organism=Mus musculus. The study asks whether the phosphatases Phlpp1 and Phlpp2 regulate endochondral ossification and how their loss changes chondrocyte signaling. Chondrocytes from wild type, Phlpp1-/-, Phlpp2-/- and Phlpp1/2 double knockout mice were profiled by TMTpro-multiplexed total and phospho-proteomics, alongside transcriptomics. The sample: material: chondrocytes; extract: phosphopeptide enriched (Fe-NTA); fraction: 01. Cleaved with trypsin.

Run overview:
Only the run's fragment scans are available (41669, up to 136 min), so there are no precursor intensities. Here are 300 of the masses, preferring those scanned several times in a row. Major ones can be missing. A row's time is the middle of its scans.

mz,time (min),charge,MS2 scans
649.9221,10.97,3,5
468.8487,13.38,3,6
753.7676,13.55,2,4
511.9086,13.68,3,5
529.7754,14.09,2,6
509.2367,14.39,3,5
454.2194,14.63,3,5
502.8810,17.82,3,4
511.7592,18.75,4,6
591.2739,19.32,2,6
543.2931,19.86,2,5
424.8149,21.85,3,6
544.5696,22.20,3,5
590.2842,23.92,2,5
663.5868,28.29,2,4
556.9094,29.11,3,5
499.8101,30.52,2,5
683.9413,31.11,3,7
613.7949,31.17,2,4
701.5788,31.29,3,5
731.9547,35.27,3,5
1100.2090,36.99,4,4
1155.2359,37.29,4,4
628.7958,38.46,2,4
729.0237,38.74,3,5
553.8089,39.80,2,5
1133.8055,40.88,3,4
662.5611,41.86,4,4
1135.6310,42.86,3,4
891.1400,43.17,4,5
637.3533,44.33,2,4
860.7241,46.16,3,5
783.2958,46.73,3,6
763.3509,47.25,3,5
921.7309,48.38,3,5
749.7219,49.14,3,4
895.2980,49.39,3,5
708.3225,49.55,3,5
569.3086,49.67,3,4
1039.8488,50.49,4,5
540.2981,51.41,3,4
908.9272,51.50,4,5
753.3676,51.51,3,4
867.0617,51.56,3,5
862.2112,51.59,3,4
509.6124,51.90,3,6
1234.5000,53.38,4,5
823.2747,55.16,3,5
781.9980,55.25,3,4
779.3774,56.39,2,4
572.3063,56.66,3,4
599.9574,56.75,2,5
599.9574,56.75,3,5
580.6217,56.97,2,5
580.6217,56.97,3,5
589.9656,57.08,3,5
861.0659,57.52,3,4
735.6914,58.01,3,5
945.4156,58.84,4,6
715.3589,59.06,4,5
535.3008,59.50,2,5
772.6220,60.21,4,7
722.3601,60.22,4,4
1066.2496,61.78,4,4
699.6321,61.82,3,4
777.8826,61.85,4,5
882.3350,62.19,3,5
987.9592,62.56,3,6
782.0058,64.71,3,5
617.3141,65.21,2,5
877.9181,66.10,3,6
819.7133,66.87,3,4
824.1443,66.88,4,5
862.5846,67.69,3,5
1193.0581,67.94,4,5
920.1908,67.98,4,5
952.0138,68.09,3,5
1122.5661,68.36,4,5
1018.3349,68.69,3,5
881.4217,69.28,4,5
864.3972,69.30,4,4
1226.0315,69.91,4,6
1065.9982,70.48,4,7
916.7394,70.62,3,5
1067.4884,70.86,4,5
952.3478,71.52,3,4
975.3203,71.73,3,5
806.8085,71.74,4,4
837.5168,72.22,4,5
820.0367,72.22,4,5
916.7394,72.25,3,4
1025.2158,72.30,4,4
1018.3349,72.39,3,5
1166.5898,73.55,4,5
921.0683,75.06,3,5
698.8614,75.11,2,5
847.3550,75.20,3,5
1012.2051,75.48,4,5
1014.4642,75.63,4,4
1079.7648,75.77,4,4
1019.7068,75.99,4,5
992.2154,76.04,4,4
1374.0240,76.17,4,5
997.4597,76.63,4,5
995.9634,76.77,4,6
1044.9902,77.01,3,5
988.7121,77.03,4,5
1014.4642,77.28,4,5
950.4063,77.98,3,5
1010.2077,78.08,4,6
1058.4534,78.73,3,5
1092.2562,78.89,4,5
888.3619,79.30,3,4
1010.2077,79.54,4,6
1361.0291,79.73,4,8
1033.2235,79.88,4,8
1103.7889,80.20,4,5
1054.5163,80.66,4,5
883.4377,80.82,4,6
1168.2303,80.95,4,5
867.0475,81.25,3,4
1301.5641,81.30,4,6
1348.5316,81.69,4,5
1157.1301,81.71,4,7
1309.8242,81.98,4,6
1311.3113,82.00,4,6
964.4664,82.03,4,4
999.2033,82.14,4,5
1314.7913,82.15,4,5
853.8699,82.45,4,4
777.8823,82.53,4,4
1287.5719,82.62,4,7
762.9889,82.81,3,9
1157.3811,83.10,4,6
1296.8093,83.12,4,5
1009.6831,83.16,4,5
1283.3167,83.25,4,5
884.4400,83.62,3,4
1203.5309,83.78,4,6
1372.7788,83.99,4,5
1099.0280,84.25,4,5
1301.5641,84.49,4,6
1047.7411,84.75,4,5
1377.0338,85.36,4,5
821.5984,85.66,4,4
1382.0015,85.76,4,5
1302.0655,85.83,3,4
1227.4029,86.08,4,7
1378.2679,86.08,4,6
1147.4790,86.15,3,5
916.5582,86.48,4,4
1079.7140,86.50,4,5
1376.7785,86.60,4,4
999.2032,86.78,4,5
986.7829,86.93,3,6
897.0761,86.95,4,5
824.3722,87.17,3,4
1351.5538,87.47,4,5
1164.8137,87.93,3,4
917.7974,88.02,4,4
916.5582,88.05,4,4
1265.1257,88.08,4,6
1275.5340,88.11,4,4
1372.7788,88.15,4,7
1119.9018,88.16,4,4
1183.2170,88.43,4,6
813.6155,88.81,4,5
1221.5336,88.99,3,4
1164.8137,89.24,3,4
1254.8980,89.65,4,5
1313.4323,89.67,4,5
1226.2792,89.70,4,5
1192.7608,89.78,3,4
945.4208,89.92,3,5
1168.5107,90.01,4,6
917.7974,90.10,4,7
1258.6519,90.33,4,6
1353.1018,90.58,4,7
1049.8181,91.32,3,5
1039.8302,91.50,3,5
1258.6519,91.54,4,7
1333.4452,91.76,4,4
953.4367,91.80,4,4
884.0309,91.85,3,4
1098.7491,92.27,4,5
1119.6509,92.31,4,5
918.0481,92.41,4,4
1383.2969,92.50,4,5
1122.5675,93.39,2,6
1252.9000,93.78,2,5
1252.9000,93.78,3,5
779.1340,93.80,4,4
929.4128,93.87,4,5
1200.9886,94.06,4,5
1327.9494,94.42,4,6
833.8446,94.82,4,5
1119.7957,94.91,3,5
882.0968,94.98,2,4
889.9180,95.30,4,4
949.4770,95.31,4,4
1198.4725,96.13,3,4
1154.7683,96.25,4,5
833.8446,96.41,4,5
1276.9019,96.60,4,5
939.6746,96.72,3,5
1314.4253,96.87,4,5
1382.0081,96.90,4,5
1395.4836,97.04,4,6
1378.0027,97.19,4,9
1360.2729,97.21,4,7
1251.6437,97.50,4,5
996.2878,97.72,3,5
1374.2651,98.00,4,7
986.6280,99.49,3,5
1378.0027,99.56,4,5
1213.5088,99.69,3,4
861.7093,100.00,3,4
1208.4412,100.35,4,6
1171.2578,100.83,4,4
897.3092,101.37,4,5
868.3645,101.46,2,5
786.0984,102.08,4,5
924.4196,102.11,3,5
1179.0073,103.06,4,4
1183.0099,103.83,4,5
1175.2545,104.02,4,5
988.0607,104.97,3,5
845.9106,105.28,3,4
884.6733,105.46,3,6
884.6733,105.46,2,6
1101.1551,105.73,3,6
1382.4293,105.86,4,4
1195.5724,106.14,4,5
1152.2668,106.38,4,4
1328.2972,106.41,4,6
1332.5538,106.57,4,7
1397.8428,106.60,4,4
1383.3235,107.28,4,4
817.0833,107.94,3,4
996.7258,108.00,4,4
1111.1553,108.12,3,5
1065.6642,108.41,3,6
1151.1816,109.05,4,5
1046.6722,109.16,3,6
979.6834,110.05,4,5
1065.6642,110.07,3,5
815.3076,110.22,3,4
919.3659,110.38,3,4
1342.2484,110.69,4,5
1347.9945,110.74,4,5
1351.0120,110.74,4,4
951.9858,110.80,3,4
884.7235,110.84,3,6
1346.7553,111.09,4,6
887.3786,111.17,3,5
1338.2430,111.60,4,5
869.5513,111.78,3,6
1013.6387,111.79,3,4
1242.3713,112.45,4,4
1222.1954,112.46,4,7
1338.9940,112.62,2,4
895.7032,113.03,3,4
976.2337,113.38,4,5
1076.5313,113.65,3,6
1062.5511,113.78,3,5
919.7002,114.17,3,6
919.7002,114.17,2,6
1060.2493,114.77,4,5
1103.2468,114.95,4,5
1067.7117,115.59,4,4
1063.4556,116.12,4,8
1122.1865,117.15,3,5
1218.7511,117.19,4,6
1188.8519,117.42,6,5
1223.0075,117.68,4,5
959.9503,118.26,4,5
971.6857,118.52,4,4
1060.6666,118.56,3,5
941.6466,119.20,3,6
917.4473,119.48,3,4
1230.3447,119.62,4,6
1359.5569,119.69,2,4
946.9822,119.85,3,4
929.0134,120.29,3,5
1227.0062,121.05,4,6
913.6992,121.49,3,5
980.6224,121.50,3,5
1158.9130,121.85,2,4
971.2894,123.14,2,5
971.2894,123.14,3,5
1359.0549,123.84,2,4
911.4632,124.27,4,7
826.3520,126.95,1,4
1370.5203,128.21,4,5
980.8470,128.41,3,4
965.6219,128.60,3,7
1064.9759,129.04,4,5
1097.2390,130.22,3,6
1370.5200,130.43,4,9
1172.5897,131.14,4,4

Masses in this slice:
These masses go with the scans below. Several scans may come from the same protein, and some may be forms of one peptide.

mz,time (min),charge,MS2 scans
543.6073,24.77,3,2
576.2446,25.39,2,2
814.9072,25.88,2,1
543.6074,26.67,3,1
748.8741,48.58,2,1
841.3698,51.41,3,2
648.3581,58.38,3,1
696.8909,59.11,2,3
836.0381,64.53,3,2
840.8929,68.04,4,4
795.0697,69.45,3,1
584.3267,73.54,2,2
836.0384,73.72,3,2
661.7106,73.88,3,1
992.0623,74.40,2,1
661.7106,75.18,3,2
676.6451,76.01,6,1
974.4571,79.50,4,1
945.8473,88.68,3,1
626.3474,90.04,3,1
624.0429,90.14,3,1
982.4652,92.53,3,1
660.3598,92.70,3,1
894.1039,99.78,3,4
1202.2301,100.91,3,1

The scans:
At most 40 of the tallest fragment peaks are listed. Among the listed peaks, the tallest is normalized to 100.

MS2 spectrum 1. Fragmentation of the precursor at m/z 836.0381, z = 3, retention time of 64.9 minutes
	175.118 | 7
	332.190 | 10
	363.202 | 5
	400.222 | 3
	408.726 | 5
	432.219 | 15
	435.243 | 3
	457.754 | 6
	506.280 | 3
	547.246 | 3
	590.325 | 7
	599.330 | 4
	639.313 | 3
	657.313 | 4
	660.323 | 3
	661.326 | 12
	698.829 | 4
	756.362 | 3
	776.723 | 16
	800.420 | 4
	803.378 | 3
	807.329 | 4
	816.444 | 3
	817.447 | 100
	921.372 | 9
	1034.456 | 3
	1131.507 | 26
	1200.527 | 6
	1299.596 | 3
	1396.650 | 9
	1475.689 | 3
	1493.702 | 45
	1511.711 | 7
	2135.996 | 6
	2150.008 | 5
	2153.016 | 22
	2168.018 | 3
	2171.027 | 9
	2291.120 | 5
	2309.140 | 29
Match: [TMTpro]-SRDAT[Phospho]PPVS[Phospho]PINMEDQER
Posterior probability: 0.95
Protein: Transcription factor JunB (Junb, P09450)
Peak labels: 175.118 y1, 332.190 b3++, 432.219 y3, 457.754 b6-H3PO4++, 506.280 b7-H3PO4++, 547.246 y4, 639.313 b9-H3PO4++, 698.829 y12-H3PO4++, 803.378 parent-H3PO4+++, 807.329 y6, 817.447 b5-H3PO4, 921.372 y7, 1034.456 y8, 1131.507 y9, 1200.527 y10-H3PO4, 1299.596 y11-H3PO4, 1396.650 y12-H3PO4, 1493.702 y13-H3PO4

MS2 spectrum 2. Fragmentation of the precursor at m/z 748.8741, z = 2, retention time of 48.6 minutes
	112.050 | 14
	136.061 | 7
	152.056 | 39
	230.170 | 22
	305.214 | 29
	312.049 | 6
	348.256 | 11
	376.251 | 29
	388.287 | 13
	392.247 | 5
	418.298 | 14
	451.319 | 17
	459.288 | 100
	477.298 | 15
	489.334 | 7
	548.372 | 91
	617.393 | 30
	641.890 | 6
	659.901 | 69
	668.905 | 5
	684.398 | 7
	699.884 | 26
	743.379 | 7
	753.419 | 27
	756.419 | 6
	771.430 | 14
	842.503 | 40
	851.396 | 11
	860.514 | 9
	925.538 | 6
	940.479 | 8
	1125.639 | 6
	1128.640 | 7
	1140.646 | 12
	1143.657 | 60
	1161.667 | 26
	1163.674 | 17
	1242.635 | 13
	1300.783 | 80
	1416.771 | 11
Match: [TMTpro]-AT[Phospho]PQS[Phospho]PK[TMTpro]
Posterior probability: 0.99
Protein: Inner centromere protein (Incenp, Q9WU62)
Peak labels: 305.214 intact tag, 348.256 a1, 376.251 b1, 451.319 y1, 459.288 b2-H3PO4, 548.372 y2, 617.393 y3-H3PO4, 684.398 b4-H3PO4, 699.884 parent-H3PO4++, 842.503 y5-H3PO4, 851.396 b5-H3PO4, 940.479 y5

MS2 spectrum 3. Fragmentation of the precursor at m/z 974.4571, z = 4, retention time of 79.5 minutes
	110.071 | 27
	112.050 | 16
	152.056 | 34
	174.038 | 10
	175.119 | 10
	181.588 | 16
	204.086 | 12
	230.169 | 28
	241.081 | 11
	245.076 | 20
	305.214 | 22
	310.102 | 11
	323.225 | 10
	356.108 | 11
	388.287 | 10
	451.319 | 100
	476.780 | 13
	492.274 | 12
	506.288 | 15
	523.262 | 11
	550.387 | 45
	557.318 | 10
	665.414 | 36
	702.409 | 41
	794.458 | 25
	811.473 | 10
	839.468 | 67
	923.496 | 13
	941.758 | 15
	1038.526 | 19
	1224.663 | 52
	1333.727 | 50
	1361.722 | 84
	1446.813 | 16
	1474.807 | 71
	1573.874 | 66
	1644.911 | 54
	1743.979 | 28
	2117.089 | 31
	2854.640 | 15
Match: [TMTpro]-GSGPVHISGQHLVAVEEDAES[Phospho]EDEDEEDVK[TMTpro]
Posterior probability: 0.99
Protein: Nucleophosmin (Npm1, Q61937)
Peak labels: 110.071 H immonium, 245.076 ED internal, 305.214 intact tag, 451.319 y1, 476.780 b7++, 492.274 b12+++, 506.288 b3, 550.387 y2, 665.414 y3, 702.409 b5, 794.458 y4, 811.473 a6, 839.468 b6, 923.496 y5, 1038.526 y6, 1224.663 b10, 1333.727 a11, 1361.722 b11, 1446.813 a12, 1474.807 b12, 1573.874 b13, 1644.911 b14, 1743.979 b15, 2117.089 b18

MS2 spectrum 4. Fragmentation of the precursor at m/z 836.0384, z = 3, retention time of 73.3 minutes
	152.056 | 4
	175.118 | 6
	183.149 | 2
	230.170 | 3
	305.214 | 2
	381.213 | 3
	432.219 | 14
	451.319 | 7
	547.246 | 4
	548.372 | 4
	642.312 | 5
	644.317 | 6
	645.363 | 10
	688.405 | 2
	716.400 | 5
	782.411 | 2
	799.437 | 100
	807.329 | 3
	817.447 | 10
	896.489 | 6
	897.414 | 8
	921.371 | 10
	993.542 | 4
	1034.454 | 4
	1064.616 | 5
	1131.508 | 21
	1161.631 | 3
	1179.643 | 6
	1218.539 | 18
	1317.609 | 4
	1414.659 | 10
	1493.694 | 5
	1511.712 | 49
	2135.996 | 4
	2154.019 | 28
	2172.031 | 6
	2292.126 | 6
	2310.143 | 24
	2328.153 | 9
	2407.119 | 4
The same precursor as scan 1, but 8 min later. A modification may sit on another residue here, which would move the fragments between the two sites. The peaks in common include that scan's y1, y3, y4, y6, y7, y8 and y9.
Match: [TMTpro]-S[Phospho]RDAT[Phospho]PPVSPINMEDQER
Posterior probability: 0.99
Protein: Transcription factor JunB (Junb, P09450)
Peak labels: 175.118 y1, 305.214 intact tag, 381.213 PPVS internal, 432.219 y3, 547.246 y4, 645.363 b3-H3PO4, 716.400 b4-H3PO4, 807.329 y6, 897.414 b5-H3PO4, 921.371 y7, 1034.454 y8, 1131.508 y9, 1218.539 y10, 1317.609 y11, 1414.659 y12, 1493.694 y13-H2O, 1511.712 y13

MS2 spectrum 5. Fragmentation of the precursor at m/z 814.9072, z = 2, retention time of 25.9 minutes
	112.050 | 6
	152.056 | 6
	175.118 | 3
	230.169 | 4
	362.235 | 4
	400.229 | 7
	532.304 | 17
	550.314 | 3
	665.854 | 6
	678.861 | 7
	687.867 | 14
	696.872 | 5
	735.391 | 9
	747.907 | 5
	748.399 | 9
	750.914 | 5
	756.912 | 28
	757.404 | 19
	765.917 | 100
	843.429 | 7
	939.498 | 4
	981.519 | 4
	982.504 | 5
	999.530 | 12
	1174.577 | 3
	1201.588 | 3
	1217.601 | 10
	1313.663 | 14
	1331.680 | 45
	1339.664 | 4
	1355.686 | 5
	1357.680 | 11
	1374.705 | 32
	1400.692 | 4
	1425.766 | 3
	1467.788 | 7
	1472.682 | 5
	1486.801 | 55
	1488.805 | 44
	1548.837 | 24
Match: [TMTpro]-GTS[Phospho]PSSATRPQR
Posterior probability: 0.80
Could also be: anything else 0.20
Protein: Nuclear pore complex protein Nup93 (Nup93, Q8BJ71), if the peptide is right
Peak labels: 175.118 y1, 362.235 b1, 400.229 y3, 532.304 b3-H3PO4, 678.861 b11-H3PO4++, 765.917 parent-H3PO4++, 981.519 y9-H2O, 982.504 y9-NH3, 999.530 y9

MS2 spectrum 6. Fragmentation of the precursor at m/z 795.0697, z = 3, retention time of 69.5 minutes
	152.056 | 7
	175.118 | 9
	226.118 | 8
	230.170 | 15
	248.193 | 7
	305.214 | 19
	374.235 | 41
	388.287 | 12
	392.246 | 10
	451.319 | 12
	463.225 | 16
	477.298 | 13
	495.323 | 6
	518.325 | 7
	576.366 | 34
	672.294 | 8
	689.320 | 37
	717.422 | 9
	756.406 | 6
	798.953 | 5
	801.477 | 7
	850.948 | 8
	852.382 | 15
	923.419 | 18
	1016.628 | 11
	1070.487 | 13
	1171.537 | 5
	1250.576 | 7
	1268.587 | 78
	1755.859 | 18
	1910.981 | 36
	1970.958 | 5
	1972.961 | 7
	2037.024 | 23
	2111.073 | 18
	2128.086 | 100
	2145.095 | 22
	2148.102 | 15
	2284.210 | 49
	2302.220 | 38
Match: [TMTpro]-S[Phospho]PNK[TMTpro]PTFAYPESNSR
Posterior probability: 0.99
Protein: Centrosomal protein of 57 kDa (Cep57, Q8CEE0)
Peak labels: 175.118 y1, 305.214 intact tag, 463.225 y4, 672.294 y6-NH3, 689.320 y6, 717.422 b8-H3PO4++, 798.953 b9-H3PO4++, 850.948 y12++, 852.382 y7, 923.419 y8, 1070.487 y9, 1171.537 y10, 1250.576 y11-H2O, 1268.587 y11

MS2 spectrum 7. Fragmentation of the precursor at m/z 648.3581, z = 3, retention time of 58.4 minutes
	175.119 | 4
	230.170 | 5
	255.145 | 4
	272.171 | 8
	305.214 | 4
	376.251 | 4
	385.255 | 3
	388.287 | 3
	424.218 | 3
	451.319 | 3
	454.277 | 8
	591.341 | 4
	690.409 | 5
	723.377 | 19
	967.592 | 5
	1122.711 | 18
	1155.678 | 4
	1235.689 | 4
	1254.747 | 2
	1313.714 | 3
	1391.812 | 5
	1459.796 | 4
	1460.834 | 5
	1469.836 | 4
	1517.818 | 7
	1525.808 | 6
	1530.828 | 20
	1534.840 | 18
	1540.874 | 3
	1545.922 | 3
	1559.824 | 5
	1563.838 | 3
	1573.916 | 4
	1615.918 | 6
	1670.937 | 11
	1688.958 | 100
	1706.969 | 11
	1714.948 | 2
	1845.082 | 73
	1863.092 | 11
Match: [TMTpro]-ASQVK[TMTpro]PGDS[Phospho]LPR
Posterior probability: 0.99
Protein: Alpha-2A adrenergic receptor (Adra2a, Q01338)
Peak labels: 175.119 y1, 255.145 y2-NH3, 272.171 y2, 305.214 intact tag, 376.251 b1, 385.255 y3, 454.277 y4-H3PO4, 591.341 b3, 690.409 b4, 723.377 y7-H3PO4, 1122.711 b5, 1155.678 y8-H3PO4, 1254.747 y9-H3PO4, 1391.812 b8, 1460.834 b9-H3PO4, 1469.836 y11-H3PO4, 1573.916 b10-H3PO4

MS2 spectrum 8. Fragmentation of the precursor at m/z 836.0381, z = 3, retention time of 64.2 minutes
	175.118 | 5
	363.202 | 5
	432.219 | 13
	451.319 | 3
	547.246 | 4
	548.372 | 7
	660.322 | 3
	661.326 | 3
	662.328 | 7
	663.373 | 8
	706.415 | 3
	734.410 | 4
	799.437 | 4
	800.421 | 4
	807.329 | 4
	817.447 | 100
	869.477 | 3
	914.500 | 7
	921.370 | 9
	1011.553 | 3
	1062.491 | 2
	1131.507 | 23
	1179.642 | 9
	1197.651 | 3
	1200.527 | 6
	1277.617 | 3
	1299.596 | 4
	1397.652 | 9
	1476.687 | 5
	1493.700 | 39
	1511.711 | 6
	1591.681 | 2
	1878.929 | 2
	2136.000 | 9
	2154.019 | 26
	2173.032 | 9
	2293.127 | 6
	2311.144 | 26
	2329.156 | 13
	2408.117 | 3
Same precursor as scan 1. The peaks in common include scan 1's y1, y3, y4, y6, y7 and y9.
Match: [TMTpro]-SRDAT[Phospho]PPVS[Phospho]PINMEDQER
Posterior probability: 0.99
Protein: Transcription factor JunB (Junb, P09450)
Peak labels: 175.118 y1, 432.219 y3, 547.246 y4, 663.373 b3, 706.415 a4, 734.410 b4, 807.329 y6, 817.447 b5-H3PO4, 914.500 b6-H3PO4, 921.370 y7, 1011.553 b7-H3PO4, 1131.507 y9, 1200.527 y10-H3PO4, 1277.617 b9-H3PO4, 1299.596 y11-H3PO4, 1493.700 y13-H3PO4, 1591.681 y13

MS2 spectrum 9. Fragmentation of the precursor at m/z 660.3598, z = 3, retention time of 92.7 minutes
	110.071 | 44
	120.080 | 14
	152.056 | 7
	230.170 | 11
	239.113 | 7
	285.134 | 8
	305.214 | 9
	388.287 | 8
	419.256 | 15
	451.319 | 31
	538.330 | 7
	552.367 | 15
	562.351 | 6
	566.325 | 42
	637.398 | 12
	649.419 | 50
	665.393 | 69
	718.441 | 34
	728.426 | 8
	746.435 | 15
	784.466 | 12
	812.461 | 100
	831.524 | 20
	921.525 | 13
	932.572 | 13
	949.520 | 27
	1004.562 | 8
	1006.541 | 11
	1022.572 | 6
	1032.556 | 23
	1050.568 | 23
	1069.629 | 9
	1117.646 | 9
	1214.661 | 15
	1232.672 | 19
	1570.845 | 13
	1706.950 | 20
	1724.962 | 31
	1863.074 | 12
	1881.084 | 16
Match: [TMTpro]-NFVFHTLS[Phospho]PTK[TMTpro]
Posterior probability: 0.99
Protein: Claspin (Clspn, Q80YR7)
Peak labels: 110.071 H immonium, 120.080 F immonium, 239.113 HT internal, 285.134 FH internal, 305.214 intact tag, 419.256 b1, 451.319 y1, 538.330 a2, 552.367 y2, 566.325 b2, 637.398 a3, 649.419 y3, 665.393 b3, 718.441 y4-H3PO4, 784.466 a4, 812.461 b4, 831.524 y5-H3PO4, 921.525 a5, 932.572 y6-H3PO4, 949.520 b5, 1022.572 a6, 1032.556 b6-H2O, 1050.568 b6, 1069.629 y7-H3PO4, 1232.672 b8-H3PO4

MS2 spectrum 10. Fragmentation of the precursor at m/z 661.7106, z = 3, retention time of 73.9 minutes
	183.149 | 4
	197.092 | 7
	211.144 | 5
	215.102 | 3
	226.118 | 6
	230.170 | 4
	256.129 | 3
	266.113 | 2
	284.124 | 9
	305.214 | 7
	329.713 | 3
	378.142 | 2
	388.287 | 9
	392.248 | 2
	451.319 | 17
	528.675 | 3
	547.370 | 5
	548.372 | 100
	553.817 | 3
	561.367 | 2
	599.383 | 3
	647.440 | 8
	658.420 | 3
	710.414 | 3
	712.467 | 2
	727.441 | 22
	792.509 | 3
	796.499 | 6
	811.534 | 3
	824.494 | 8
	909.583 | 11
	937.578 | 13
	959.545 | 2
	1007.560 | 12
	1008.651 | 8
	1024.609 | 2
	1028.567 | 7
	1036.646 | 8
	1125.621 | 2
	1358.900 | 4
Match: [Acetyl]-ATSPQK[TMTpro]S[Phospho]PLVPK[TMTpro]
Posterior probability: 0.99
Protein: Alpha-parvin (Parva, Q9EPC1)
Peak labels: 183.149 PL-CO internal, 197.092 b2-H2O, 211.144 PL internal, 215.102 b2, 226.118 PQ internal, 284.124 b3-H2O, 305.214 intact tag, 378.142 S[Phospho]PL internal, 451.319 y1, 548.372 y2, 561.367 QK[TMTpro] internal, 647.440 y3, 658.420 PQK[TMTpro] internal, 792.509 y9-H3PO4++, 959.545 b6, 1028.567 b7-H3PO4, 1125.621 b8-H3PO4, 1358.900 y7-H3PO4

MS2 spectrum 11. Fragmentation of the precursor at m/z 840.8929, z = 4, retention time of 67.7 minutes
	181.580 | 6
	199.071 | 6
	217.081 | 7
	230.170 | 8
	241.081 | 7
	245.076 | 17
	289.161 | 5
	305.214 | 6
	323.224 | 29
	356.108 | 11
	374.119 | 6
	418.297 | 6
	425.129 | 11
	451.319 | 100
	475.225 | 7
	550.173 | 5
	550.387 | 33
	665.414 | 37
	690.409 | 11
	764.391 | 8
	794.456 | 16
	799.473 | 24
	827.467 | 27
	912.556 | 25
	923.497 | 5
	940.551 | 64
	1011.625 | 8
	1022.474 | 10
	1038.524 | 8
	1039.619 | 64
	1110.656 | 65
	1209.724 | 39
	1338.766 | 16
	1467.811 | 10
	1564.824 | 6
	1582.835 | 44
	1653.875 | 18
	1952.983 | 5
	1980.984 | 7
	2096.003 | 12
Against scan 3, this peptide measures about 534.26 Da lighter. The peaks in common include scan 3's y1, y2, y3, y4, y5 and y6. Moved by the same mass: that scan's b10 to 690.409 (b4 here), b11 to 827.467 (b5 here), b12 to 940.551 (b6 here), b13 to 1039.619 (b7 here), b14 to 1110.656 (b8 here).
Match: [TMTpro]-ISGQHLVAVEEDAES[Phospho]EDEDEEDVK[TMTpro]
Posterior probability: 0.99
Protein: Nucleophosmin (Npm1, Q61937)
Peak labels: 217.081 ED-CO internal, 245.076 ED internal, 305.214 intact tag, 356.108 EED-H2O internal, 374.119 EED internal, 418.297 b1, 451.319 y1, 550.387 y2, 665.414 y3, 690.409 b4, 794.456 y4, 799.473 a5, 827.467 b5, 912.556 a6, 923.497 y5, 940.551 b6, 1011.625 a7, 1038.524 y6, 1039.619 b7, 1110.656 b8, 1209.724 b9, 1338.766 b10, 1467.811 b11, 1564.824 b12-H2O, 1582.835 b12, 1653.875 b13, 1980.984 b16-H3PO4, 2096.003 b17-H3PO4

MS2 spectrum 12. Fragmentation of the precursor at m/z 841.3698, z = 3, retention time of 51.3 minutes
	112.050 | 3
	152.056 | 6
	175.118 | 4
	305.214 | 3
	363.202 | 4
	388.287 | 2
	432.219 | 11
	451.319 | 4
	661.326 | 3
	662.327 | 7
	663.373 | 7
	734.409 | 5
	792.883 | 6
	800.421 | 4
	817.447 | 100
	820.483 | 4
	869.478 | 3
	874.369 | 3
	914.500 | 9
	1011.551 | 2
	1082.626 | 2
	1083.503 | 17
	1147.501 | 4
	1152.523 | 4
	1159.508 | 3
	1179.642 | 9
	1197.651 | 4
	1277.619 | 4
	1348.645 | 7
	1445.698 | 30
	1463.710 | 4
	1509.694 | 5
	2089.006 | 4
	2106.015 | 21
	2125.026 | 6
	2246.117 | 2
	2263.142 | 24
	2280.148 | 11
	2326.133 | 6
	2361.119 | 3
Against scan 4, the neutral mass is about 15.99 Da heavier. The peaks in common include scan 4's y1 and y3. Moved by the same mass: that scan's y9 to 1147.501.
Match: [TMTpro]-SRDAT[Phospho]PPVS[Phospho]PINM[Oxidation]EDQER
Posterior probability: 0.90
Protein: Transcription factor JunB (Junb, P09450)
Peak labels: 175.118 y1, 305.214 intact tag, 432.219 y3, 663.373 b3, 734.409 b4, 817.447 b5-H3PO4, 914.500 b6-H3PO4, 1011.551 b7-H3PO4, 1083.503 y9-CH4SO, 1147.501 y9, 1277.619 b9-H3PO4, 1509.694 y13-H3PO4

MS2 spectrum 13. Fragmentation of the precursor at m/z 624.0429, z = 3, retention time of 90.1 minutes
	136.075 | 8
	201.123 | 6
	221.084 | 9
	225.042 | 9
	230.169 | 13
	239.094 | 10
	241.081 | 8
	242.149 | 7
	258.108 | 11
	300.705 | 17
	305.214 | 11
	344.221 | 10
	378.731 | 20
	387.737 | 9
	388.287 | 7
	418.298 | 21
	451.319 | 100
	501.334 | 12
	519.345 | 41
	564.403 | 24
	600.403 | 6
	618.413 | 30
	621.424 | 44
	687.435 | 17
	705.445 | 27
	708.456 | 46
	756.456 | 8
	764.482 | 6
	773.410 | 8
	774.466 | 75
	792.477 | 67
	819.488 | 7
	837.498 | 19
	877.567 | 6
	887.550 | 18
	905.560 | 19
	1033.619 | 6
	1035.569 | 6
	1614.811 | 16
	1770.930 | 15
Match: [TMTpro]-LTVSSLQESGLK[TMTpro]
Posterior probability: 0.99
Protein: Filamin-A (Flna, Q8BTM8)
Peak labels: 201.123 TV internal, 242.149 LQ internal, 258.108 QE internal, 305.214 intact tag, 418.298 b1, 451.319 y1, 501.334 b2-H2O, 519.345 b2, 564.403 y2, 600.403 b3-H2O, 618.413 b3, 621.424 y3, 687.435 b4-H2O, 705.445 b4, 708.456 y4, 764.482 a5, 774.466 b5-H2O, 792.477 b5, 819.488 y5-H2O, 837.498 y5, 877.567 a6, 887.550 b6-H2O, 905.560 b6, 1033.619 b7

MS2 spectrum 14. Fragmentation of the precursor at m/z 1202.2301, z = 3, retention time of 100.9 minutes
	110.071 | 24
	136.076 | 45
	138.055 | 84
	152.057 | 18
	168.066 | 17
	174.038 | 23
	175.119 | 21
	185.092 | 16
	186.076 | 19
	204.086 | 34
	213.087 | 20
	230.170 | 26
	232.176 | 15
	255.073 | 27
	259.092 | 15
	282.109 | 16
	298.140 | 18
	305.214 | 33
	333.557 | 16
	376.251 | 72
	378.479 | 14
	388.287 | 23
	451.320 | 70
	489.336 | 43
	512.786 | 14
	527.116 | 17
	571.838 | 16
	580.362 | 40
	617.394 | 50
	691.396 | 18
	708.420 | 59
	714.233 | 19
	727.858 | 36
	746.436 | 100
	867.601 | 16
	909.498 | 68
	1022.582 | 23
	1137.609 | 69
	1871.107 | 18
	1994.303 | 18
Match: [TMTpro]-AIQEYIDLS[Phospho]SDTEDVSPN[Deamidated]C[Carbamidomethyl]SSTVQEK[TMTpro]
Posterior probability: 0.85
Could also be: anything else 0.15
Protein: SWI/SNF-related matrix-associated actin-dependent regulator of chromatin subfamily A containing DEAD/H box 1 (Smarcad1, Q04692)
Peak labels: 136.076 Y immonium, 185.092 SP internal, 213.087 PN[Deamidated] internal, 305.214 intact tag, 376.251 b1, 451.320 y1, 489.336 b2, 580.362 y2, 617.394 b3, 691.396 y3-NH3, 708.420 y3, 727.858 y10++, 746.436 b4, 909.498 b5, 1022.582 b6, 1137.609 b7

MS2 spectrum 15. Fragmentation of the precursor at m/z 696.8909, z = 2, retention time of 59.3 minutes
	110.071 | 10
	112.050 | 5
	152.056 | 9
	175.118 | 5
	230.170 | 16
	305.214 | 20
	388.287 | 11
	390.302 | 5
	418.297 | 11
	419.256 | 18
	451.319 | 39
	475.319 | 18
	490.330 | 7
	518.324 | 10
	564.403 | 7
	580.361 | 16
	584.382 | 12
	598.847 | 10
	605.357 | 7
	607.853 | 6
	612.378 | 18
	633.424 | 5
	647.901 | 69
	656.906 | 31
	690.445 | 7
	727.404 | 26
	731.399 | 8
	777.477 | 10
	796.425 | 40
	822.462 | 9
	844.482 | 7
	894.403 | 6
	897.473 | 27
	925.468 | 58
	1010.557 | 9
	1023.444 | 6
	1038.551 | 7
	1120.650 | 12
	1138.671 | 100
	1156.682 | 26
Match: [TMTpro]-NVSGS[Phospho]LK[TMTpro]
Posterior probability: 0.95
Protein: Serine/threonine-protein kinase 4 (Stk4, Q9JI11)
Peak labels: 305.214 intact tag, 419.256 b1, 451.319 y1, 490.330 a2, 518.324 b2, 564.403 y2, 605.357 b3, 633.424 y3-H3PO4, 647.901 parent-H3PO4++, 690.445 y4-H3PO4, 731.399 y3, 777.477 y5-H3PO4, 844.482 b6-H3PO4

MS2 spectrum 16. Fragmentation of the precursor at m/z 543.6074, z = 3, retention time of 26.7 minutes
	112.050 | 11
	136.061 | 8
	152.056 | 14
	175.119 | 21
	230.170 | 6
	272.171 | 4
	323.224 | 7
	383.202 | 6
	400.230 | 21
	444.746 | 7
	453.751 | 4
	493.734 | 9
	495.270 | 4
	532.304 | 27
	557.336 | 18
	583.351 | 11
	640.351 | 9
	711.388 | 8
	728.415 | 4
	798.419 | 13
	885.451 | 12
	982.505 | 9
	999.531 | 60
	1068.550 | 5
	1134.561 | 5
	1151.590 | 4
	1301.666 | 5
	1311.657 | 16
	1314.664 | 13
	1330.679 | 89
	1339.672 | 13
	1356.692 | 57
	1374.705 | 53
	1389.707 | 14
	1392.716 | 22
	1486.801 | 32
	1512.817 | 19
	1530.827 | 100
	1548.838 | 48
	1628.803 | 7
Match: [TMTpro]-GTS[Phospho]PSSATRPQR
Posterior probability: 0.85
Could also be: anything else 0.15
Protein: Nuclear pore complex protein Nup93 (Nup93, Q8BJ71)
Peak labels: 175.119 y1, 383.202 y3-NH3, 400.230 y3, 532.304 b3-H3PO4, 640.351 y5-NH3, 711.388 y6-NH3, 728.415 y6, 798.419 y7-NH3, 885.451 y8-NH3, 982.505 y9-NH3, 999.531 y9, 1068.550 y10-H3PO4, 1628.803 parent

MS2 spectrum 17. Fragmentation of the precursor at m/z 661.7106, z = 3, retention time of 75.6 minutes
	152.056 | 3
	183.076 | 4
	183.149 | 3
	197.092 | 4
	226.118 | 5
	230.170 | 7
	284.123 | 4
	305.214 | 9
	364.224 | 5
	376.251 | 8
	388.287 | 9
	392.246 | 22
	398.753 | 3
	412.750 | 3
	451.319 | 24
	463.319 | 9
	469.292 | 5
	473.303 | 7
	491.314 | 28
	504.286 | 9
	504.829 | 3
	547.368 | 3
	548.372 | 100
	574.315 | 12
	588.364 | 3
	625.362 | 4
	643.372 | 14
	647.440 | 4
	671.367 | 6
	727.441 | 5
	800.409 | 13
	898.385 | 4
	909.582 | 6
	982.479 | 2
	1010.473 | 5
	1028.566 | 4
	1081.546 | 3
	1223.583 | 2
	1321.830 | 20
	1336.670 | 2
Match: [Acetyl]-ATSPQK[TMTpro]S[Phospho]PLVPK[TMTpro]
Posterior probability: 0.40
Could also be: [Acetyl]-ATS[Phospho]PQK[TMTpro]SPLVPK[TMTpro] 0.35; [Acetyl]-AT[Phospho]SPQK[TMTpro]SPLVPK[TMTpro] 0.10
Localization is not certain.
Protein: Alpha-parvin (Parva, Q9EPC1)
Peak labels for the first candidate: 197.092 b2-H2O, 284.123 b3-H2O, 305.214 intact tag, 451.319 y1, 548.372 y2, 647.440 y3, 1028.566 b7-H3PO4, 1336.670 b9

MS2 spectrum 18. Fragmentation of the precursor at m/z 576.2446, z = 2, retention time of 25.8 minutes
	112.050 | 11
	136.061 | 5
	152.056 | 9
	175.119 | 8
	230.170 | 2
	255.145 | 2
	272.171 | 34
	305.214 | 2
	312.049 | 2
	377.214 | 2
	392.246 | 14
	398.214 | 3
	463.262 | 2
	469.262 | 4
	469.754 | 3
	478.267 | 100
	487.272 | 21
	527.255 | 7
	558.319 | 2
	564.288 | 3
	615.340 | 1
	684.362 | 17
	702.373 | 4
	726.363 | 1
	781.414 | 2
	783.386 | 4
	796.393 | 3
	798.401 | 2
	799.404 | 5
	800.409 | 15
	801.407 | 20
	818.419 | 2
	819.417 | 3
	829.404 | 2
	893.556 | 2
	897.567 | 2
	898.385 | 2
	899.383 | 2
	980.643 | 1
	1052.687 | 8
Match: [TMTpro]-SGPS[Phospho]S[Phospho]PR
Posterior probability: 0.95
Could also be: [TMTpro]-S[Phospho]GPSS[Phospho]PR 0.05
Localization is not certain.
Protein: Pleckstrin homology domain-containing family H member 2 (Plekhh2, Q8C115)
Peak labels for the first candidate: 175.119 y1, 255.145 y2-NH3, 272.171 y2, 305.214 intact tag, 392.246 b1, 527.255 parent-H3PO4++, 615.340 b4-H3PO4

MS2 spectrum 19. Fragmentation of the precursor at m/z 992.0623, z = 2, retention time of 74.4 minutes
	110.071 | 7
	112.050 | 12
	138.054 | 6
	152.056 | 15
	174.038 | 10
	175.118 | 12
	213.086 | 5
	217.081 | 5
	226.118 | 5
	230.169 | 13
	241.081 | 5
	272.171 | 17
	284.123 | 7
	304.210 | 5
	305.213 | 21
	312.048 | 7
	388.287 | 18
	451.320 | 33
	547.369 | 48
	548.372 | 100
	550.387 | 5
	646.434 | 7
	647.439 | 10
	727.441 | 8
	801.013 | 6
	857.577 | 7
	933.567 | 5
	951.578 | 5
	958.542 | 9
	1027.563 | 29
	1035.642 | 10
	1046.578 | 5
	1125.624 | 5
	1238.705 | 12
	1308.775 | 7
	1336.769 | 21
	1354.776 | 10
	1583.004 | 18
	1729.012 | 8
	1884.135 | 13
The same neutral mass as scan 10, at another charge. A modification may sit on another residue here, which would move the fragments between the two sites. The peaks in common include that scan's y1, y2 and y3.
Match: [Acetyl]-ATS[Phospho]PQK[TMTpro]SPLVPK[TMTpro]
Posterior probability: 0.55
Could also be: [Acetyl]-ATSPQK[TMTpro]S[Phospho]PLVPK[TMTpro] 0.35; [Acetyl]-AT[Phospho]SPQK[TMTpro]SPLVPK[TMTpro] 0.10
Localization is not certain.
Protein: Alpha-parvin (Parva, Q9EPC1)
Peak labels for the first candidate: 284.123 b3-H3PO4, 305.213 intact tag, 451.320 y1, 548.372 y2, 647.439 y3, 857.577 y5, 1125.624 b8-H3PO4, 1238.705 b9-H3PO4

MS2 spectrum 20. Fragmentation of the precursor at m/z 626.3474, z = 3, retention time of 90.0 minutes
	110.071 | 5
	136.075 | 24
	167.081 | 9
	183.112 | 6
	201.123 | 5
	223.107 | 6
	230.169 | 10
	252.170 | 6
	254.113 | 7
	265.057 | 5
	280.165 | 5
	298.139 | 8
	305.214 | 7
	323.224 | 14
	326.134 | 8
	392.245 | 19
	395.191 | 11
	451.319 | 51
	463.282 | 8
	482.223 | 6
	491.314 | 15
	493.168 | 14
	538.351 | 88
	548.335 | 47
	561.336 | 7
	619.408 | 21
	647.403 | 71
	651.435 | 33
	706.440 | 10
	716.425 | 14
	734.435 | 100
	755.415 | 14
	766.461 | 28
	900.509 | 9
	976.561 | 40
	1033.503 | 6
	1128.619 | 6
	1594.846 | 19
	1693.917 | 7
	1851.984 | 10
Match: [TMTpro]-SVGVSPS[Phospho]LDLSK[TMTpro]
Posterior probability: 0.95
Protein: Filamin-A (Flna, Q8BTM8)
Peak labels: 183.112 LS-H2O internal, 201.123 LS internal, 265.057 PS[Phospho] internal, 305.214 intact tag, 392.245 b1, 451.319 y1, 491.314 b2, 493.168 PS[Phospho]LD internal, 538.351 y2, 548.335 b3, 619.408 a4, 647.403 b4, 651.435 y3, 706.440 a5, 716.425 b5-H2O, 734.435 b5, 766.461 y4, 900.509 b7-H3PO4, 1128.619 b9-H3PO4

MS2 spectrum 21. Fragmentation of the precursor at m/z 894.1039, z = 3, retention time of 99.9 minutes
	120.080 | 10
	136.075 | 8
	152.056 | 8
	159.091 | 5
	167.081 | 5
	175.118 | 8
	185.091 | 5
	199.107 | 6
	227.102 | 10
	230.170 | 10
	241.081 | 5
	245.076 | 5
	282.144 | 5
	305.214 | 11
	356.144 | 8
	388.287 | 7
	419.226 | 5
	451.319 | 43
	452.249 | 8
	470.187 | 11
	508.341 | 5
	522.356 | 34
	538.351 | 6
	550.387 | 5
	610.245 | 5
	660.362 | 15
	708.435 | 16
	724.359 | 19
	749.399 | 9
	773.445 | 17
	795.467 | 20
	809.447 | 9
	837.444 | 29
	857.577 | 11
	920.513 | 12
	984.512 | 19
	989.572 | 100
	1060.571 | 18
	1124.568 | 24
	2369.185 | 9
Match: [TMTpro]-M[Oxidation]ASNIFGT[Phospho]PEENPPSWAK[TMTpro]
Posterior probability: 0.99
Protein: Jupiter microtubule associated homolog 1 (Jpt1, P97825)
Peak labels: 120.080 F immonium, 159.091 W immonium, 167.081 PS-H2O internal, 185.091 PS internal, 199.107 PE-CO internal, 227.102 PE internal, 282.144 PPS internal, 305.214 intact tag, 356.144 PEE internal, 451.319 y1, 452.249 b1, 470.187 PEEN internal, 522.356 y2, 660.362 b4-CH4SO, 708.435 y3, 724.359 b4, 773.445 b5-CH4SO, 795.467 y4, 809.447 a5, 837.444 b5, 920.513 b6-CH4SO, 984.512 b6, 989.572 y6, 1124.568 b8-H3PO4

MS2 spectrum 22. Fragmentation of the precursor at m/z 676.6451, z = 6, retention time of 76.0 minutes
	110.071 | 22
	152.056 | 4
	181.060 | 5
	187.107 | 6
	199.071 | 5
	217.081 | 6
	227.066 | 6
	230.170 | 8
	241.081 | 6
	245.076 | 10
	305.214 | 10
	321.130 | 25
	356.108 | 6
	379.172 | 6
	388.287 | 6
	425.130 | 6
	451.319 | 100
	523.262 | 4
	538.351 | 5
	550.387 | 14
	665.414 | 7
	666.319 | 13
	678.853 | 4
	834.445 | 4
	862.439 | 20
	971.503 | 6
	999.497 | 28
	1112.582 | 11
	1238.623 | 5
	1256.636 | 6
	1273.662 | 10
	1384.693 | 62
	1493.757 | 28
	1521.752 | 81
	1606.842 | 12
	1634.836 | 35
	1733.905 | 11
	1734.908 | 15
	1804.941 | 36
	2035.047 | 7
Compared with scan 3, this peptide measures about 160.03 Da heavier. The peaks in common include scan 3's y1, y2 and y3. Moved by the same mass: that scan's b3 to 666.319 (b4 here), b5 to 862.439 (b6 here), b6 to 999.497 (b7 here), b10 to 1384.693 (b11 here), b11 to 1521.752 (b12 here).
Match: [TMTpro]-C[Carbamidomethyl]GSGPVHISGQHLVAVEEDAES[Phospho]EDEDEEDVK[TMTpro]
Posterior probability: 0.90
Protein: Nucleophosmin (Npm1, Q61937)
Peak labels: 110.071 H immonium, 217.081 ED-CO internal, 227.066 ED-H2O internal, 245.076 ED internal, 305.214 intact tag, 451.319 y1, 550.387 y2, 665.414 y3, 666.319 b4, 834.445 a6, 862.439 b6, 971.503 a7, 999.497 b7, 1112.582 b8, 1238.623 b10-H2O, 1256.636 b10, 1384.693 b11, 1493.757 a12, 1521.752 b12, 1606.842 a13, 1634.836 b13, 1733.905 b14, 1734.908 b14 iso1, 1804.941 b15

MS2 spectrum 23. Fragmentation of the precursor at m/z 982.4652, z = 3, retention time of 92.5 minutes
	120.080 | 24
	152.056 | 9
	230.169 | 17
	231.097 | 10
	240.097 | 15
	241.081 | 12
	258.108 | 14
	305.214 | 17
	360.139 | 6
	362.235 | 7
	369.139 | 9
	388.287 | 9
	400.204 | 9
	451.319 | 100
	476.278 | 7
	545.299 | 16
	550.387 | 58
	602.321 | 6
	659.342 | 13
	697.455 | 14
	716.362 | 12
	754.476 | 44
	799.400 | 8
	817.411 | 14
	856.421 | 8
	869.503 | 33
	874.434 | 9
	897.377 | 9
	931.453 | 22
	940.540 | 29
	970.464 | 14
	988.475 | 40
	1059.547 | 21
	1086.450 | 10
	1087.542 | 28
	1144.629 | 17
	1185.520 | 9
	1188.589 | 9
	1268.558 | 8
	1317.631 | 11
Match: [TMTpro]-GGGS[Phospho]GGGTGGGVTEEQEGFADGFVK[TMTpro]
Posterior probability: 0.99
Protein: Transcription factor JunB (Junb, P09450)
Peak labels: 120.080 F immonium, 231.097 TE internal, 240.097 EQ-H2O internal, 258.108 EQ internal, 305.214 intact tag, 360.139 TEE internal, 362.235 b1, 451.319 y1, 476.278 b3, 545.299 b4-H3PO4, 550.387 y2, 602.321 b5-H3PO4, 659.342 b6-H3PO4, 697.455 y3, 716.362 b7-H3PO4, 754.476 y4, 817.411 b8-H3PO4, 869.503 y5, 874.434 b9-H3PO4, 897.377 b8-H2O, 931.453 b10-H3PO4, 940.540 y6, 988.475 b11-H3PO4, 1086.450 b11, 1087.542 b12-H3PO4, 1144.629 y8, 1185.520 b12, 1188.589 b13-H3PO4, 1268.558 b13-H2O, 1317.631 b14-H3PO4

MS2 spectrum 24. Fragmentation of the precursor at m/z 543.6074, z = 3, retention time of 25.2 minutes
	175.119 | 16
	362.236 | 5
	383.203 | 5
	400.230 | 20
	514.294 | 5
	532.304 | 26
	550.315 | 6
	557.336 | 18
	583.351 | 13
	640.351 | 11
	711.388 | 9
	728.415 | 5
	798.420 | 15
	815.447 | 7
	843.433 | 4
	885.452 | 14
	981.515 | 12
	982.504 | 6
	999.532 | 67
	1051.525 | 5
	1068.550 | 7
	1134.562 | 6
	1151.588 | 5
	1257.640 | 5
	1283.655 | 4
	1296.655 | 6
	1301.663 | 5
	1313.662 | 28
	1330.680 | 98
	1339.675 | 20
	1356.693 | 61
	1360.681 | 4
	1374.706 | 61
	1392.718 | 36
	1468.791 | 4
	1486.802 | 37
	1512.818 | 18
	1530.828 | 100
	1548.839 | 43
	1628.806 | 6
Same precursor as scan 16, but 2 min earlier. Recurring here: that scan's y1, y3, y6 and y9.
Match: [TMTpro]-GTS[Phospho]PSSATRPQR
Posterior probability: 0.95
Could also be: [TMTpro]-GT[Phospho]SPSSATRPQR 0.05
Localization is not certain.
Protein: Nuclear pore complex protein Nup93 (Nup93, Q8BJ71)
Peak labels for the first candidate: 175.119 y1, 362.236 b1, 383.203 y3-NH3, 400.230 y3, 532.304 b3-H3PO4, 640.351 y5-NH3, 711.388 y6-NH3, 728.415 y6, 798.420 y7-NH3, 815.447 y7, 885.452 y8-NH3, 981.515 y9-H2O, 982.504 y9-NH3, 999.532 y9, 1068.550 y10-H3PO4, 1628.806 parent

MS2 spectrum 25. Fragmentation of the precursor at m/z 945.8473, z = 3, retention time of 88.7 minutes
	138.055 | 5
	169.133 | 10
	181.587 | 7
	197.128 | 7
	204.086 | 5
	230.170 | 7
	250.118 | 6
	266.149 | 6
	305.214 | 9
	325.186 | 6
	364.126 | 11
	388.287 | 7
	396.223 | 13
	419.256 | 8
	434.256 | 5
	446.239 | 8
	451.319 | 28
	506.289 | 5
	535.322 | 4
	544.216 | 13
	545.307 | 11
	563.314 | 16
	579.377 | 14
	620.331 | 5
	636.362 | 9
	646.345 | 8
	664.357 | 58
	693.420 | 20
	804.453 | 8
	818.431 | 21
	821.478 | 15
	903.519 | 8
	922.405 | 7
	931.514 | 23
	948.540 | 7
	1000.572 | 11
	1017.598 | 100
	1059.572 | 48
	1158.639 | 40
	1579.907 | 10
Match: [TMTpro]-NSGTPGLQVPVS[Phospho]PTVPVQNQK[TMTpro]
Posterior probability: 0.85
Could also be: [TMTpro]-NSGTPGLQVPVSPT[Phospho]VPVQNQK[TMTpro] 0.10
Localization is not certain.
Protein: Histone-lysine N-methyltransferase 2A (Kmt2a, P55200)
Peak labels for the first candidate: 169.133 VP-CO internal, 197.128 VP internal, 305.214 intact tag, 325.186 QVP internal, 364.126 PVS[Phospho] internal, 396.223 PGLQ internal, 419.256 b1, 451.319 y1, 506.289 b2, 563.314 b3, 579.377 y2, 636.362 a4, 646.345 b4-H2O, 664.357 b4, 693.420 y3, 804.453 y4-NH3, 818.431 b6, 821.478 y4, 903.519 y5-NH3, 931.514 b7, 1000.572 y6-NH3, 1017.598 y6, 1059.572 b8, 1158.639 b9, 1579.907 y12-H3PO4

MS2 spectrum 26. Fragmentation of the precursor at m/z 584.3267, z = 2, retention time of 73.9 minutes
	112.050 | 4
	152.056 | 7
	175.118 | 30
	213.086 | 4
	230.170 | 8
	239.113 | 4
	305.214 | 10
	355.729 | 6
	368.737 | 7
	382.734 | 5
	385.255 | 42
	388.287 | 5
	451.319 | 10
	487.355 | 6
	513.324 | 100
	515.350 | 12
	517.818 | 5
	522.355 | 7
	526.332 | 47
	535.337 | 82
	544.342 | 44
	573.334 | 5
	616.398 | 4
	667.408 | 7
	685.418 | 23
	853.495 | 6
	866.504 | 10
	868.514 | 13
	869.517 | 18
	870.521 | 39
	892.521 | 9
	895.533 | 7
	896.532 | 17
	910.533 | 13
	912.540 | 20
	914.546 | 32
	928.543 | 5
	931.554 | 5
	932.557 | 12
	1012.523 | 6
Match: no confident match

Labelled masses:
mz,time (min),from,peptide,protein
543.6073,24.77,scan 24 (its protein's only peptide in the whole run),[TMTpro]-GTS[Phospho]PSSATRPQR (site uncertain),Nup93 (rests on one peptide)
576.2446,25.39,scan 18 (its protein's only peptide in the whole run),[TMTpro]-SGPS[Phospho]S[Phospho]PR (site uncertain),Plekhh2 (rests on one peptide)
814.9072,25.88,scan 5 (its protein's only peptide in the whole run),[TMTpro]-GTS[Phospho]PSSATRPQR (uncertain),"Nup93, if the peptide is right (rests on one peptide)"
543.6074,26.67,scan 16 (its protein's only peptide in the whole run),[TMTpro]-GTS[Phospho]PSSATRPQR,Nup93 (rests on one peptide)
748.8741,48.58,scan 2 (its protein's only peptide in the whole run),[TMTpro]-AT[Phospho]PQS[Phospho]PK[TMTpro],Incenp (rests on one peptide)
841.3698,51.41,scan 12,[TMTpro]-SRDAT[Phospho]PPVS[Phospho]PINM[Oxidation]EDQER,Junb
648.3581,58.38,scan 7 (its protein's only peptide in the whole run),[TMTpro]-ASQVK[TMTpro]PGDS[Phospho]LPR,Adra2a (rests on one peptide)
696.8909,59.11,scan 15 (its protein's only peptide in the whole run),[TMTpro]-NVSGS[Phospho]LK[TMTpro],Stk4 (rests on one peptide)
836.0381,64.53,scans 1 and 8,[TMTpro]-SRDAT[Phospho]PPVS[Phospho]PINMEDQER,Junb
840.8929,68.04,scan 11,[TMTpro]-ISGQHLVAVEEDAES[Phospho]EDEDEEDVK[TMTpro],Npm1
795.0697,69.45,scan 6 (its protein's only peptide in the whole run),[TMTpro]-S[Phospho]PNK[TMTpro]PTFAYPESNSR,Cep57 (rests on one peptide)
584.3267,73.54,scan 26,unassigned,-
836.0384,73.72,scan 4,[TMTpro]-S[Phospho]RDAT[Phospho]PPVSPINMEDQER,Junb
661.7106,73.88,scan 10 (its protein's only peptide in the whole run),[Acetyl]-ATSPQK[TMTpro]S[Phospho]PLVPK[TMTpro],Parva (rests on one peptide)
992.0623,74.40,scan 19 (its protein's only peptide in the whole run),[Acetyl]-ATS[Phospho]PQK[TMTpro]SPLVPK[TMTpro] (site uncertain),Parva (rests on one peptide)
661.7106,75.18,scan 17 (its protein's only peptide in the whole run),[Acetyl]-ATSPQK[TMTpro]S[Phospho]PLVPK[TMTpro] (site uncertain),Parva (rests on one peptide)
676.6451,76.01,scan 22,[TMTpro]-C[Carbamidomethyl]GSGPVHISGQHLVAVEEDAES[Phospho]EDEDEEDVK[TMTpro],Npm1
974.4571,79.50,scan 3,[TMTpro]-GSGPVHISGQHLVAVEEDAES[Phospho]EDEDEEDVK[TMTpro],Npm1
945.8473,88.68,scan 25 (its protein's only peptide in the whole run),[TMTpro]-NSGTPGLQVPVS[Phospho]PTVPVQNQK[TMTpro] (site uncertain),Kmt2a (rests on one peptide)
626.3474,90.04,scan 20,[TMTpro]-SVGVSPS[Phospho]LDLSK[TMTpro],Flna
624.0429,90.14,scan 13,[TMTpro]-LTVSSLQESGLK[TMTpro],Flna
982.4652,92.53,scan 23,[TMTpro]-GGGS[Phospho]GGGTGGGVTEEQEGFADGFVK[TMTpro],Junb
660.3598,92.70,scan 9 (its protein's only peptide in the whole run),[TMTpro]-NFVFHTLS[Phospho]PTK[TMTpro],Clspn (rests on one peptide)
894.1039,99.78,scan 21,[TMTpro]-M[Oxidation]ASNIFGT[Phospho]PEENPPSWAK[TMTpro],Jpt1
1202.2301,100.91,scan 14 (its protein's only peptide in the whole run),[TMTpro]-AIQEYIDLS[Phospho]SDTEDVSPN[Deamidated]C[Carbamidomethyl]SSTVQEK[TMTpro],Smarcad1 (rests on one peptide)

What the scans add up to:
- Scans 1, 4, 8, 12 and 23: 2 peptides of Transcription factor JunB (Junb, P09450). These scans cover residues 114-138 and 248-265 of its 344 residues.
- Scans 3, 11 and 22: 3 peptides of Nucleophosmin (Npm1, Q61937). These scans cover residues 104-134 of its 292 residues.
- Scans 13 and 20: 2 peptides of Filamin-A (Flna, Q8BTM8). These scans cover residues 962-973 and 2335-2346 of its 2647 residues.